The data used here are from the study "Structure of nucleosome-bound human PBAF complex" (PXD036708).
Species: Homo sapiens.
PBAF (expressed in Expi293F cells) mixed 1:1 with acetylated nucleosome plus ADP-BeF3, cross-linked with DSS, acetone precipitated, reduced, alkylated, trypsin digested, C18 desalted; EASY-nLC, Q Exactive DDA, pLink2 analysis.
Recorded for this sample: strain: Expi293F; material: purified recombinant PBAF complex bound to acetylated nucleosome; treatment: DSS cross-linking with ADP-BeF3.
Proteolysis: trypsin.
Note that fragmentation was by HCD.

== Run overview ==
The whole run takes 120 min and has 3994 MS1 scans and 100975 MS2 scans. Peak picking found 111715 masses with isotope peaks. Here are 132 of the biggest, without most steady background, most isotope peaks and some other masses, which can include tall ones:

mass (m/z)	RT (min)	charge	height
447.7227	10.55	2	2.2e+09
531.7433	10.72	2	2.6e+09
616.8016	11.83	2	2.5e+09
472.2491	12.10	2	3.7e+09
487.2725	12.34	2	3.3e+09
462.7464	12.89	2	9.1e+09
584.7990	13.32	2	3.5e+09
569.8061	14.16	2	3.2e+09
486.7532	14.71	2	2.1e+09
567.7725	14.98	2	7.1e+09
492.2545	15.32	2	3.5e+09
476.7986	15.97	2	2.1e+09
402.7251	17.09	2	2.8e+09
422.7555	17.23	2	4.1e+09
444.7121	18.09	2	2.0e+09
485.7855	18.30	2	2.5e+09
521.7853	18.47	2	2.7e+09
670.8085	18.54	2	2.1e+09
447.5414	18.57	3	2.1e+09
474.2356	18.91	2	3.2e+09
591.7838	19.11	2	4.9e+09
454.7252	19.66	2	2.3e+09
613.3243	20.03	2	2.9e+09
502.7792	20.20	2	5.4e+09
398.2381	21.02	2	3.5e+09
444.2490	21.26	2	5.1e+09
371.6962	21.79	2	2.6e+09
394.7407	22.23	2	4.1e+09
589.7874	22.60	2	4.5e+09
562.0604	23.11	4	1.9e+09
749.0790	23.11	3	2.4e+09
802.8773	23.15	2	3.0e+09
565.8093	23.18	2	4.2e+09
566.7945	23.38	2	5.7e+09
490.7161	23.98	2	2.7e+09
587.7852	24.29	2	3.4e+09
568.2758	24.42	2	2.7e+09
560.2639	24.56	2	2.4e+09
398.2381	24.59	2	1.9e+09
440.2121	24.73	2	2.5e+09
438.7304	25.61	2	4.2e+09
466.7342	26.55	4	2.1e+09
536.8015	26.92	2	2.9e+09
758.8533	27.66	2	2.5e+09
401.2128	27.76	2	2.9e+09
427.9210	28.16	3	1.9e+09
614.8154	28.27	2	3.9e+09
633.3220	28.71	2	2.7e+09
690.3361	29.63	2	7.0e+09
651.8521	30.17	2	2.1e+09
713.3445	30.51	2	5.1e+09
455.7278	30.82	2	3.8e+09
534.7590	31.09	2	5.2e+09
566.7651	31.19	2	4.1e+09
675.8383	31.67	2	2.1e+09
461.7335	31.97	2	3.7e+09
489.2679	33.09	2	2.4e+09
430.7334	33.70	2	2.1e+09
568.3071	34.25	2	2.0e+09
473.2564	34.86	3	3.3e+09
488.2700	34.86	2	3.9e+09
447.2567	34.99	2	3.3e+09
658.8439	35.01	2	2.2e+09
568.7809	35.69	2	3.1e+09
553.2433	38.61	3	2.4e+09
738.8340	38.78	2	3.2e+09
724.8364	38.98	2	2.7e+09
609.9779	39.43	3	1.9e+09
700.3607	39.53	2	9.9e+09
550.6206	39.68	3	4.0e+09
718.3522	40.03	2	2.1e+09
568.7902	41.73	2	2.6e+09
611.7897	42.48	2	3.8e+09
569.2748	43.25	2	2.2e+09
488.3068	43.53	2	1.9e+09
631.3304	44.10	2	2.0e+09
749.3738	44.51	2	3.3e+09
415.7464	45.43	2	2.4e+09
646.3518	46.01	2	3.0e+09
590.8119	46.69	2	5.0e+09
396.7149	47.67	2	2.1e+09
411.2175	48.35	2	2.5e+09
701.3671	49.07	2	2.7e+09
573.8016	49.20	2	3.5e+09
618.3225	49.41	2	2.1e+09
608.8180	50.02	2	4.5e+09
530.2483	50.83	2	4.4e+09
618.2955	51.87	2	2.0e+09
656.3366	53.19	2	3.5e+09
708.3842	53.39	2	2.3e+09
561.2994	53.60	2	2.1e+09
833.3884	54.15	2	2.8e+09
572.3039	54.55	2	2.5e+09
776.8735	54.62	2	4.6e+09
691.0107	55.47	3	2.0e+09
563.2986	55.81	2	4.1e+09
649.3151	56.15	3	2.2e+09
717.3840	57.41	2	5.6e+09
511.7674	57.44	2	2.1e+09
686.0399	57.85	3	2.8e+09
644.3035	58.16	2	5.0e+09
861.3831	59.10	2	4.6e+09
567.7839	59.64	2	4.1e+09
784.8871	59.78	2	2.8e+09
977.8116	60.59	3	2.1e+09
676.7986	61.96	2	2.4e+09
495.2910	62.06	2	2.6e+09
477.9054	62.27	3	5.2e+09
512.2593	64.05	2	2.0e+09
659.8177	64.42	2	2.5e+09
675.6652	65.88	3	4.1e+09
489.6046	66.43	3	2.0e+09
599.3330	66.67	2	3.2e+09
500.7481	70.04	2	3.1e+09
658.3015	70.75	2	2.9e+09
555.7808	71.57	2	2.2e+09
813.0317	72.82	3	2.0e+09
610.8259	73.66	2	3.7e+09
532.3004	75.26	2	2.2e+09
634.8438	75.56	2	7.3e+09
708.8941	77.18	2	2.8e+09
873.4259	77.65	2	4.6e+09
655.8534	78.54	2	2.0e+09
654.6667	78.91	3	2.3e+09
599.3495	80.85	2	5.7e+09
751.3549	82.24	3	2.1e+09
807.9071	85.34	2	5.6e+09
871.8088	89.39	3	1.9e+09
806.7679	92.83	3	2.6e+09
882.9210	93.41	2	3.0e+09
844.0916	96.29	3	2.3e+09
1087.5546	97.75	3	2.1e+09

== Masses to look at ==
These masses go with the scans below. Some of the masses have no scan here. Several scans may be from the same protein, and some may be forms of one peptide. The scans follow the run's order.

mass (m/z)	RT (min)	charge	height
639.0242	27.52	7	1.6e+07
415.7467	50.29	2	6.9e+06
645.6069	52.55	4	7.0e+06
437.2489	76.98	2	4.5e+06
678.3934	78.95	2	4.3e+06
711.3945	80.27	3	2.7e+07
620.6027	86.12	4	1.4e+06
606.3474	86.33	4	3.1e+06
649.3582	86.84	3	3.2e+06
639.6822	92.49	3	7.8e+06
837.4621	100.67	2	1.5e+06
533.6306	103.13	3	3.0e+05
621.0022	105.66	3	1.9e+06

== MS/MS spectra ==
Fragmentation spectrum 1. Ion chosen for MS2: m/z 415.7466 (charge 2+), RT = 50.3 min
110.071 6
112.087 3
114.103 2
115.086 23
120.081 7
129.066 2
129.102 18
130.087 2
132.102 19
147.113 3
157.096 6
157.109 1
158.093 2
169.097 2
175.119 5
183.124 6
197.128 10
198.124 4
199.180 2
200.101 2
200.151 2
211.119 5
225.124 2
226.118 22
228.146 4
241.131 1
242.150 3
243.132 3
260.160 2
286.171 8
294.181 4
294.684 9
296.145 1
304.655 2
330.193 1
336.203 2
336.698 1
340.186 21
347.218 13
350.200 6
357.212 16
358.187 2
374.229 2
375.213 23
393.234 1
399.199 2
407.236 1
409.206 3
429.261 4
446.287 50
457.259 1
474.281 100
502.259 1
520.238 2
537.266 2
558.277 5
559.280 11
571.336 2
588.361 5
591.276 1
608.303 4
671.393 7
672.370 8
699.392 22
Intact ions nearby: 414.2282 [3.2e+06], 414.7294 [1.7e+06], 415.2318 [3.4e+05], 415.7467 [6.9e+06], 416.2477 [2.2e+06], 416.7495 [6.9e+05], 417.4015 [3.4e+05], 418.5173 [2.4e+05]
Possible identities: {"RAFVPQL": "95%"}
Ions assigned: y1 = 132.102, y2 = 260.160, y3 = 357.212, b2 = 228.146, b3 = 375.213, b4 = 474.281, b5 = 571.336, b5++ = 286.171, b6 = 699.392, b6++ = 350.200, y2-H2O = 242.150, y2-NH3 = 243.132, y3-NH3 = 340.186, b2-NH3 = 211.119, b3-NH3 = 358.187, b4-NH3 = 457.259, a2 = 200.151, a3 = 347.218, a4 = 446.287, a6 = 671.393, prec-NH3++ = 407.236, internal VP = 197.128, internal PQ-CO = 198.124, internal PQ = 226.118, imm. R-NH3 = 112.087, imm. F = 120.081

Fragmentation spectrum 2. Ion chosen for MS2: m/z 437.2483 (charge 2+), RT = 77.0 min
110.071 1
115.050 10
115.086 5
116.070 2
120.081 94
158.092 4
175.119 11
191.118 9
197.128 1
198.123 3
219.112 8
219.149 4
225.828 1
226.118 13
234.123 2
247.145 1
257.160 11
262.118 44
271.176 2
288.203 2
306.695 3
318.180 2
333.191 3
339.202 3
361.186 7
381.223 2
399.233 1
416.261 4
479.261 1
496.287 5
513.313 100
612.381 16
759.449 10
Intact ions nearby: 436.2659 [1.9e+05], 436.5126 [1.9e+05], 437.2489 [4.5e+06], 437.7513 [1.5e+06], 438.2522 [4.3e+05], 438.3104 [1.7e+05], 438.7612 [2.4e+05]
Possible identities: {"[+43.0058]-AFVPQLR": "85%"}
Ions assigned: y1 = 175.119, y2 = 288.203, y3 = 416.261, y4 = 513.313, y4++ = 257.160, y5 = 612.381, y5++ = 306.695, y6 = 759.449, b1 = 115.050, b2 = 262.118, b3 = 361.186, y1-NH3 = 158.092, y2-NH3 = 271.176, y3-NH3 = 399.233, y4-NH3 = 496.287, a2 = 234.123, a3 = 333.191, internal VP = 197.128, internal PQ-CO = 198.123, internal FV-CO = 219.149, internal PQ = 226.118, internal FV = 247.145, internal PQL = 339.202, imm. F = 120.081

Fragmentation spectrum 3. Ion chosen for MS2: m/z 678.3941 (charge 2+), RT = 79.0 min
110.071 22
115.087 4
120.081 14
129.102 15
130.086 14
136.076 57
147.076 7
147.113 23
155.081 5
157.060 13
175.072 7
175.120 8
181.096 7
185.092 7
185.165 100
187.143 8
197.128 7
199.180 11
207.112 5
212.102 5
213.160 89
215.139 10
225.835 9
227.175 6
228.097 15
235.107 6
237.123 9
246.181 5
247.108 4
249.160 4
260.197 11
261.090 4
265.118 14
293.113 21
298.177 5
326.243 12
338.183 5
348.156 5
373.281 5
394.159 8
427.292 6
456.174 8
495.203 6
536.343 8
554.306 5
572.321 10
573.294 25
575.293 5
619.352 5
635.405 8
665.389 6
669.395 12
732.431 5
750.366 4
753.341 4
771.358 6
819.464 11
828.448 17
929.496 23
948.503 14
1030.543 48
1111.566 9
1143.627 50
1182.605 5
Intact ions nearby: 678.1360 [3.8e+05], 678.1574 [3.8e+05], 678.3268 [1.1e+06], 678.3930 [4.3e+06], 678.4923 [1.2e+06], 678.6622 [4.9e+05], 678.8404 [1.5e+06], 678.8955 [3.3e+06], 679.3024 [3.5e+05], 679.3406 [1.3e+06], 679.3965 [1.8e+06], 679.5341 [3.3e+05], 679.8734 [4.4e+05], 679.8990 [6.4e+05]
Possible identities: {"VLLTTYEYIIK": "99%"}
Ions assigned: y1 = 147.113, y2 = 260.197, y3 = 373.281, y4 = 536.343, y5 = 665.389, y6 = 828.448, y7 = 929.496, y8 = 1030.543, y9 = 1143.627, y9++ = 572.321, b2 = 213.160, b3 = 326.243, b4 = 427.292, y1-H2O = 129.102, y1-NH3 = 130.086, a2 = 185.165, prec-H2O++ = 669.395, internal LT-CO = 187.143, internal LT-H2O = 197.128, internal LL-CO = 199.180, internal LT = 215.139, internal LL = 227.175, internal TY-CO = 237.123, internal TY-H2O = 247.108, internal TY = 265.118, internal YE = 293.113, internal TYE = 394.159, internal YEY = 456.174, imm. Y = 136.076

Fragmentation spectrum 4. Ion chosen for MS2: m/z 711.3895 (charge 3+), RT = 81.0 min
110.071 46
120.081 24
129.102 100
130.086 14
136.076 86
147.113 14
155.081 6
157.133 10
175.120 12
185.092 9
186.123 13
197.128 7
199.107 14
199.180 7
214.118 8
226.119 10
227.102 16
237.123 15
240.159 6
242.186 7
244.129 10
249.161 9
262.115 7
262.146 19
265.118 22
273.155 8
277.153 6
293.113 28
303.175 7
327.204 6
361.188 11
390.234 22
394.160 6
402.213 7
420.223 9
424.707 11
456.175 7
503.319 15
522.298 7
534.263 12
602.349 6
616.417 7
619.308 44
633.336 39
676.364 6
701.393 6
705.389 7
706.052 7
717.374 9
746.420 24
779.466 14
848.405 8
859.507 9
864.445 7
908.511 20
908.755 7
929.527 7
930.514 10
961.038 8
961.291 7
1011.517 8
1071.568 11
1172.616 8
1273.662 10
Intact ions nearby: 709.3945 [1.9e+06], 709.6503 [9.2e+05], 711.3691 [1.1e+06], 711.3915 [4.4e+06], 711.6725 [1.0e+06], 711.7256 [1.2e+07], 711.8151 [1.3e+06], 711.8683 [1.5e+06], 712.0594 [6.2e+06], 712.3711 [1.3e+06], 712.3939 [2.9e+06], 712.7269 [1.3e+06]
Possible identities: {"SGKFNVLLTTYEYIIKDK": "99%"}
Ions assigned: y1 = 147.113, y3 = 390.234, y4 = 503.319, y6 = 779.466, y7 = 908.511, y8 = 1071.568, y9 = 1172.616, y10 = 1273.662, y15++ = 930.514, b3 = 273.155, b4 = 420.223, b5 = 534.263, b6 = 633.336, b7 = 746.420, b8 = 859.507, y1-H2O = 129.102, y1-NH3 = 130.086, y2-H2O = 244.129, b4-H2O = 402.213, b10-H2O++ = 522.298, prec-H2O+++ = 705.389, internal GK = 186.123, internal NV = 214.118, internal TY-CO = 237.123, internal IK = 242.186, internal YI-CO = 249.161, internal TY = 265.118, internal YI = 277.153, internal YE = 293.113, internal NVL = 327.204, internal FNV = 361.188, internal TYE = 394.160, internal YEY = 456.175, imm. F = 120.081, imm. Y = 136.076

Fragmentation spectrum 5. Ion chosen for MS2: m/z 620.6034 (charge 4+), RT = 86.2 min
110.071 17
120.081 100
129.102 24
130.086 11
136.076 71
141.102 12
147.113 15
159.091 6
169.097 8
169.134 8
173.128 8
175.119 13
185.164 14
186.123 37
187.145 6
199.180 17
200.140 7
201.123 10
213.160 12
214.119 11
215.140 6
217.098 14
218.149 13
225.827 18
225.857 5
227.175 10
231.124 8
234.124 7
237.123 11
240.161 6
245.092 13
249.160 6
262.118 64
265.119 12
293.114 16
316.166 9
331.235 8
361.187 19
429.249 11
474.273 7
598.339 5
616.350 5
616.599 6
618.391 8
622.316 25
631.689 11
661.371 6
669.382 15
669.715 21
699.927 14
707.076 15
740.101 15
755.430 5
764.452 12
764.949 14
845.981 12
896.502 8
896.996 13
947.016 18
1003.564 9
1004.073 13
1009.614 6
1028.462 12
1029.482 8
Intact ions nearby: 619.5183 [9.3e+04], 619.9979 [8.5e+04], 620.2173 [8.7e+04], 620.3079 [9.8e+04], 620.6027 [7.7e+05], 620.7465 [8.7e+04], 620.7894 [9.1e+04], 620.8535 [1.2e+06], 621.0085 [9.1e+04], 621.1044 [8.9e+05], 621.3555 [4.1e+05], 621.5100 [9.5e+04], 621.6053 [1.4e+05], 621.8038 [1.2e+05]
Possible identities: {"FNVLLTTYEYIIKDK[+57.0215]HILAK": "25%", "FNVLLTTYEYIIK[+57.0215]DKHILAK": "25%", "FNVLLTTYEYIIKDKH[+57.0215]ILAK": "15%", "FNVLLTTYEYIIKD[+57.0215]KHILAK": "5%"}
Ions assigned for the leading candidate: y1 = 147.113, y2 = 218.149, y3 = 331.235, y8 = 1009.614, y10++ = 618.391, y11++ = 699.927, y12++ = 764.452, y13++ = 845.981, y14++ = 896.502, y15++ = 947.016, y15+++ = 631.689, y16++ = 1003.564, y16+++ = 669.382, y17+++ = 707.076, y18+++ = 740.101, b2 = 262.118, b3 = 361.187, b4 = 474.273, y1-H2O = 129.102, y1-NH3 = 130.086, y2-H2O = 200.140, y2-NH3 = 201.123, b2-NH3 = 245.092, a2 = 234.124, prec-NH3++++ = 616.350, internal VL-CO = 185.164, internal NV-CO = 186.123, internal LT-CO = 187.145, internal LL-CO = 199.180, internal VL = 213.160, internal NV = 214.119, internal LT = 215.140, internal LL = 227.175, internal TY-CO = 237.123, internal TY = 265.119, internal YE = 293.114, imm. H = 110.071, imm. F = 120.081, imm. Y = 136.076, prec-NH3++++ iso1 = 616.599, y16+++ iso1 = 669.715, y12++ iso1 = 764.949, y14++ iso1 = 896.996, y16++ iso1 = 1004.073

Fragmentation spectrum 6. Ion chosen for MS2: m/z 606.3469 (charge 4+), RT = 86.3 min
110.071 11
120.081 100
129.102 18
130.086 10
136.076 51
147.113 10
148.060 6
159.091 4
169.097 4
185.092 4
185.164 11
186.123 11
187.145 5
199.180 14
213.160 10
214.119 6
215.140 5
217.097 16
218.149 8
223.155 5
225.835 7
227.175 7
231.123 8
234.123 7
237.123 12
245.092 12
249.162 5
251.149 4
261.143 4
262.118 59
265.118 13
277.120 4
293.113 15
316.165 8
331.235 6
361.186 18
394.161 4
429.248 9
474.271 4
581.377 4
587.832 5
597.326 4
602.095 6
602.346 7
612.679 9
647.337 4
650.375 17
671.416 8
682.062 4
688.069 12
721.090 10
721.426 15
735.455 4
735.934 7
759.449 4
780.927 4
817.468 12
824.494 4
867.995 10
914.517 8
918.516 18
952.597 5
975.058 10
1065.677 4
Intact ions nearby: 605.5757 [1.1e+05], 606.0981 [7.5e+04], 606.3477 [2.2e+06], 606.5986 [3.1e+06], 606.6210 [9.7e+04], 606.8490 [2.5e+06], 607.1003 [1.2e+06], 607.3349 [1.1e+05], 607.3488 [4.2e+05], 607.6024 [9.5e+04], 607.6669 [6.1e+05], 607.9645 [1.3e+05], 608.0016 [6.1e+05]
Possible identities: {"FNVLLTTYEYIIKDKHILAK": "99%"}
Ions assigned: y1 = 147.113, y2 = 218.149, y3 = 331.235, y5 = 581.377, y7 = 824.494, y8 = 952.597, y9 = 1065.677, y11++ = 671.416, y12++ = 735.934, y13++ = 817.468, y14++ = 867.995, y15++ = 918.516, y15+++ = 612.679, y16++ = 975.058, y16+++ = 650.375, y17+++ = 688.069, y18+++ = 721.090, b2 = 262.118, b3 = 361.186, b4 = 474.271, y1-H2O = 129.102, y1-NH3 = 130.086, b2-NH3 = 245.092, a2 = 234.123, prec-NH3++++ = 602.095, internal VL-CO = 185.164, internal NV-CO = 186.123, internal LT-CO = 187.145, internal LL-CO = 199.180, internal VL = 213.160, internal NV = 214.119, internal LT = 215.140, internal HI-CO = 223.155, internal LL = 227.175, internal TY-CO = 237.123, internal HI = 251.149, internal TY = 265.118, internal YE = 293.113, internal TYE = 394.161, imm. H = 110.071, imm. F = 120.081, imm. Y = 136.076, prec-NH3++++ iso1 = 602.346, y18+++ iso1 = 721.426

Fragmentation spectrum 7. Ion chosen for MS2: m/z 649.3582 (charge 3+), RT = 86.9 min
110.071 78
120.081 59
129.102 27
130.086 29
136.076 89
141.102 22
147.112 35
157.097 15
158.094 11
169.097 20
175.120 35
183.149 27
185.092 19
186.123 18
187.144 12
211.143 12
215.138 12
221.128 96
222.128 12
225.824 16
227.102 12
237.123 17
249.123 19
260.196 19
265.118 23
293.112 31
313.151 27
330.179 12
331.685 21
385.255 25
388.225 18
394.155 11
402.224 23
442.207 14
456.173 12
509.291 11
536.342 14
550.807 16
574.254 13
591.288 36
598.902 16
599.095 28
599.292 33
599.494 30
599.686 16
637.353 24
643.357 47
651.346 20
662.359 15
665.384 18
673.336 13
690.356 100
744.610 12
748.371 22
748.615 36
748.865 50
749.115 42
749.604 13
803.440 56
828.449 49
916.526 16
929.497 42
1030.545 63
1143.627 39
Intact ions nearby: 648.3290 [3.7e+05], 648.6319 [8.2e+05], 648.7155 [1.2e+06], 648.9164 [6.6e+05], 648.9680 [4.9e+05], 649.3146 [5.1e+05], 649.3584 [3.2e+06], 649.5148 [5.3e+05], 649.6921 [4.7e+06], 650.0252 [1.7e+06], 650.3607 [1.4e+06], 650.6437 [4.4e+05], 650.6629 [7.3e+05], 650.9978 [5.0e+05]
Possible identities: {"SGK[+57.0215]FNVLLTTYEYIIK": "40%", "[+57.0215]-SGKFNVLLTTYEYIIK": "30%"}
Ions assigned for the leading candidate: y1 = 147.112, y2 = 260.196, y3++ = 187.144, y4 = 536.342, y5 = 665.384, y6 = 828.449, y7 = 929.497, y8 = 1030.545, y9 = 1143.627, b3 = 330.179, b5 = 591.288, b6 = 690.356, b7 = 803.440, b7++ = 402.224, b8 = 916.526, b9++ = 509.291, y1-H2O = 129.102, y1-NH3 = 130.086, b3-NH3 = 313.151, b6-NH3 = 673.336, b10-H2O++ = 550.807, a6 = 662.359, prec-H2O+++ = 643.357, internal LT = 215.138, internal TY-CO = 237.123, internal TY = 265.118, internal YE = 293.112, internal YEY = 456.173, imm. F = 120.081, imm. Y = 136.076

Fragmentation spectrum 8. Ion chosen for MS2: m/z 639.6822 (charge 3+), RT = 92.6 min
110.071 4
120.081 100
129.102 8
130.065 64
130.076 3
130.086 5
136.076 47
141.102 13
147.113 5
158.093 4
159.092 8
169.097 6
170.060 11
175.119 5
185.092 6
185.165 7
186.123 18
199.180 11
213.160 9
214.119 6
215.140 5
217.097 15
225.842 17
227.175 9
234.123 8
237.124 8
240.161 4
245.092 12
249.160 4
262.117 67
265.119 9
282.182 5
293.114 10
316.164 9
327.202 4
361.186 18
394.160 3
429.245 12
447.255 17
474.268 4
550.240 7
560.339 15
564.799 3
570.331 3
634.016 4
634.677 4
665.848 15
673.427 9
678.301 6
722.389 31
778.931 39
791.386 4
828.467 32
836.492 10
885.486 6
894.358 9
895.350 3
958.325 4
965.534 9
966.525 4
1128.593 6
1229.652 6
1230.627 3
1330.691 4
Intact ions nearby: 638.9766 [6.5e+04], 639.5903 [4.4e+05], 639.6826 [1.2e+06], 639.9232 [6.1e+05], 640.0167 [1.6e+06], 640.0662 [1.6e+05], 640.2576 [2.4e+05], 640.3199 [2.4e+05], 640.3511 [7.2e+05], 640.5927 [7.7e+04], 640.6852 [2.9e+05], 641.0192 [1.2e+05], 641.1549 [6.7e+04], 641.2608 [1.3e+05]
Relative to scan 6, the neutral mass is about 505.33 Da lighter. The peaks in common include that scan's b2, b3, b4 and y1. Shifted by that mass, divided by the ion's charge: that scan's y8 to 447.255 (y3 here), y9 to 560.339 (y4 here), y13++ to 564.799 (y8++ here), y15++ to 665.848 (y10++ here), y16++ to 722.389 (y11++ here).
Possible identities: {"FNVLLTTYEYIIK[+57.0215]DK": "65%", "FNVLLTTYEYIIKD[+57.0215]K": "10%"}
Ions assigned for the leading candidate: y1 = 147.113, y3 = 447.255, y4 = 560.339, y5 = 673.427, y6 = 836.492, y7 = 965.534, y8 = 1128.593, y8++ = 564.799, y9 = 1229.652, y10 = 1330.691, y10++ = 665.848, y11++ = 722.389, y12++ = 778.931, y14++ = 885.486, b2 = 262.117, b3 = 361.186, b4 = 474.268, b13++ = 828.467, y1-H2O = 129.102, y1-NH3 = 130.086, y3-H2O = 429.245, b2-NH3 = 245.092, b5-NH3 = 570.331, a2 = 234.123, prec-NH3+++ = 634.016, internal VL-CO = 185.165, internal NV-CO = 186.123, internal LL-CO = 199.180, internal VL = 213.160, internal NV = 214.119, internal LT = 215.140, internal LL = 227.175, internal TY-CO = 237.124, internal TY = 265.119, internal YE = 293.114, internal NVL = 327.202, internal TYE = 394.160, imm. F = 120.081, imm. Y = 136.076

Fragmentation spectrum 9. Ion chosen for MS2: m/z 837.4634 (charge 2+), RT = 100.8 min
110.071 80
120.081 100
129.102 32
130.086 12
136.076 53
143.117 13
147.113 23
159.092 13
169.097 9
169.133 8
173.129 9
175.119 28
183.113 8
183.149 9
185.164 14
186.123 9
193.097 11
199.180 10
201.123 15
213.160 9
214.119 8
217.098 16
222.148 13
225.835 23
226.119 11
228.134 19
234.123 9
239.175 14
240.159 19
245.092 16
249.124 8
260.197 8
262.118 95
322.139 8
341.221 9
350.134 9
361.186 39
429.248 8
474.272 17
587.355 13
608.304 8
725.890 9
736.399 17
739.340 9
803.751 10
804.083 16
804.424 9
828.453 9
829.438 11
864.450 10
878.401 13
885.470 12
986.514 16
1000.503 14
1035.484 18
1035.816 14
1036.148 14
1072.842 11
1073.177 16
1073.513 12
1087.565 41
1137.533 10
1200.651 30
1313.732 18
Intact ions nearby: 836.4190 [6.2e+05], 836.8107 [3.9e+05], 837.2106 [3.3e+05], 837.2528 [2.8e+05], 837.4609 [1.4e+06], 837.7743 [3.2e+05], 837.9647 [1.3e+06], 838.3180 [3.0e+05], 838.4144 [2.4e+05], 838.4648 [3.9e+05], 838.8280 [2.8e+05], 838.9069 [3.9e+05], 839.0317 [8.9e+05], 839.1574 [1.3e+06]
Possible identities: {"FNVLLTTYE[+57.0215]YIIK": "35%"}
Ions assigned: y1 = 147.113, y2 = 260.197, y6 = 885.470, y7 = 986.514, y8 = 1087.565, y9 = 1200.651, y10 = 1313.732, b2 = 262.118, b3 = 361.186, b4 = 474.272, b5 = 587.355, y1-H2O = 129.102, y1-NH3 = 130.086, b2-NH3 = 245.092, a2 = 234.123, prec-H2O++ = 828.453, internal VL-CO = 185.164, internal NV-CO = 186.123, internal VL = 213.160, internal NV = 214.119, internal YE[+57.0215]-CO = 322.139, internal YE[+57.0215] = 350.134, imm. F = 120.081, imm. Y = 136.076

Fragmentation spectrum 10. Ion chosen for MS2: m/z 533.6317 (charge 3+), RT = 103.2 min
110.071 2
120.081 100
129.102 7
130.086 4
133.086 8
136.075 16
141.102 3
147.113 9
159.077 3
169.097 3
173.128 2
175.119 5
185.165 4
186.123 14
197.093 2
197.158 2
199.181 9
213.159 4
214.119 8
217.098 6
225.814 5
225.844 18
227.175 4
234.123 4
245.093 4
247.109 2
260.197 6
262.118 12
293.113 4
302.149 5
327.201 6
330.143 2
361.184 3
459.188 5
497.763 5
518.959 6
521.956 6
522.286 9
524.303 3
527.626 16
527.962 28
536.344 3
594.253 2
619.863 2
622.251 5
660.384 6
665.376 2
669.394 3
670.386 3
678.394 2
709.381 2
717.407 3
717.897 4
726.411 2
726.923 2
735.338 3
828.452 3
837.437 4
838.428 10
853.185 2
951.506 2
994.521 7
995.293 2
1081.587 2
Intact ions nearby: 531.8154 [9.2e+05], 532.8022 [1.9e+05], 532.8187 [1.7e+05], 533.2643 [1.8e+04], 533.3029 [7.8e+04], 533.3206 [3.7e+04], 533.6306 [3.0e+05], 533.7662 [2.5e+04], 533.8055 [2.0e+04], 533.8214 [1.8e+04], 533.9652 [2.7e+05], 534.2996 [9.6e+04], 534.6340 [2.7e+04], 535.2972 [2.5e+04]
Possible identities: {"FNVLLT[-18.0106]TYEYIIK": "45%", "FNVLLTT[-18.0106]YEYIIK": "45%"}
Ions assigned for the leading candidate: y1 = 147.113, y2 = 260.197, y4 = 536.344, y5 = 665.376, y6 = 828.452, y10++ = 619.863, y11++ = 669.394, y12++ = 726.411, b2 = 262.118, b3 = 361.184, b6 = 670.386, y1-H2O = 129.102, y1-NH3 = 130.086, y8-H2O = 994.521, y8-H2O++ = 497.763, y11-H2O++ = 660.384, y12-H2O++ = 717.407, y12-NH3++ = 717.897, b2-NH3 = 245.093, a2 = 234.123, prec-H2O+++ = 527.626, prec-NH3+++ = 527.962, internal VL-CO = 185.165, internal NV-CO = 186.123, internal LL-CO = 199.181, internal VL = 213.159, internal NV = 214.119, internal LL = 227.175, internal YE = 293.113, internal NVL = 327.201, imm. F = 120.081, imm. Y = 136.075

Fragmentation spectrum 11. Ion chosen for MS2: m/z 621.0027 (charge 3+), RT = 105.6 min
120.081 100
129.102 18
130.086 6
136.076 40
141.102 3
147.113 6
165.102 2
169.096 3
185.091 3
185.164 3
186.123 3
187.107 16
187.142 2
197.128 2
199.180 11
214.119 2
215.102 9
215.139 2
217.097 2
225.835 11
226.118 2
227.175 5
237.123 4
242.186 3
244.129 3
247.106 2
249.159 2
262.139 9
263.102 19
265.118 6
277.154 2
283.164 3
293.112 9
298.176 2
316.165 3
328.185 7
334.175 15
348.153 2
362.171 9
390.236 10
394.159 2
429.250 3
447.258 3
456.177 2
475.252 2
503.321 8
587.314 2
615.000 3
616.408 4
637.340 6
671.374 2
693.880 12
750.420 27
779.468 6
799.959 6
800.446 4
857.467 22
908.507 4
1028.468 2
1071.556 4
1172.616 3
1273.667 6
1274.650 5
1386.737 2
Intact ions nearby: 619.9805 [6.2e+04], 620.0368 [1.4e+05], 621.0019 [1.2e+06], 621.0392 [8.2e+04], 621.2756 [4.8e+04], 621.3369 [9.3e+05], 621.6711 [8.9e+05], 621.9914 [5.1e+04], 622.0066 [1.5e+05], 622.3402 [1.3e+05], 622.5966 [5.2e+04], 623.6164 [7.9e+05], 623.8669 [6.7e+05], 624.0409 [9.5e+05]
Compared with scan 4, this peptide measures about 271.16 Da lighter. Recurring here: that scan's y1, y3, y4, y6, y7, y8, y9 and y10. Moved by the same mass: scan 4's b5 to 263.102 (b2 here), b6 to 362.171 (b3 here), b7 to 475.252 (b4 here).
Possible identities: {"FN[+0.9840]VLLTTYEYIIKDK": "99%"}
Ions assigned: y1 = 147.113, y2 = 262.139, y3 = 390.236, y4 = 503.321, y5 = 616.408, y6 = 779.468, y7 = 908.507, y8 = 1071.556, y9 = 1172.616, y10 = 1273.667, y10++ = 637.340, y11 = 1386.737, y11++ = 693.880, y12++ = 750.420, y13++ = 799.959, y14++ = 857.467, b2 = 263.102, b3 = 362.171, b4 = 475.252, b13++ = 800.446, y1-H2O = 129.102, y1-NH3 = 130.086, y2-H2O = 244.129, y3-NH3++ = 187.107, b6-H2O = 671.374, a3 = 334.175, a4 = 447.258, prec-H2O+++ = 615.000, internal LT-CO = 187.142, internal LT-H2O = 197.128, internal LL-CO = 199.180, internal N[+0.9840]V = 215.102, internal LT = 215.139, internal LL = 227.175, internal TY-CO = 237.123, internal IK = 242.186, internal TY-H2O = 247.106, internal YI-CO = 249.159, internal TY = 265.118, internal YI = 277.154, internal YE = 293.112, internal N[+0.9840]VL = 328.185, internal TYE = 394.159, internal YEY = 456.177, imm. F = 120.081, imm. Y = 136.076

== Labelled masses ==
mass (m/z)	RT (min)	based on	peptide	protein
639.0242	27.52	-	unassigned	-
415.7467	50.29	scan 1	RAFVPQL	SMARCA4
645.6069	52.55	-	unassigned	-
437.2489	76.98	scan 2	[+43.0058]-AFVPQLR	SMARCA4
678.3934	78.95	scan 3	VLLTTYEYIIK	SMARCA4 (or a close relative)
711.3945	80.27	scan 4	SGKFNVLLTTYEYIIKDK	SMARCA4 (or a close relative)
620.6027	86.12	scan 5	FNVLLTTYEYIIKDK[+57.0215]HILAK (only a guess)	SMARCA4 (or a close relative), if the peptide is right
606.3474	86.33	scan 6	FNVLLTTYEYIIKDKHILAK	SMARCA4 (or a close relative)
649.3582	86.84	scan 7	SGK[+57.0215]FNVLLTTYEYIIK (only a guess)	SMARCA4 (or a close relative), if the peptide is right
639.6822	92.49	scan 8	FNVLLTTYEYIIK[+57.0215]DK (uncertain)	SMARCA4 (or a close relative), if the peptide is right
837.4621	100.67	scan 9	FNVLLTTYE[+57.0215]YIIK (only a guess)	SMARCA4 (or a close relative), if the peptide is right
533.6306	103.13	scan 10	FNVLLT[-18.0106]TYEYIIK (site uncertain)	SMARCA4 (or a close relative)
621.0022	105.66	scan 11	FN[+0.9840]VLLTTYEYIIKDK	SMARCA4 (or a close relative)

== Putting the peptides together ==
- Scans 1, 2, 3, 4, 6, 10 and 11: 7 peptides of SWI/SNF-related matrix-associated actin-dependent regulator of chromatin subfamily A member 4 (SMARCA4, P51532). These scans cover residues 842-872 of its 1647 residues. 5 of the peptides could also come from a close relative. Scans 5, 7, 8 and 9 may belong here too.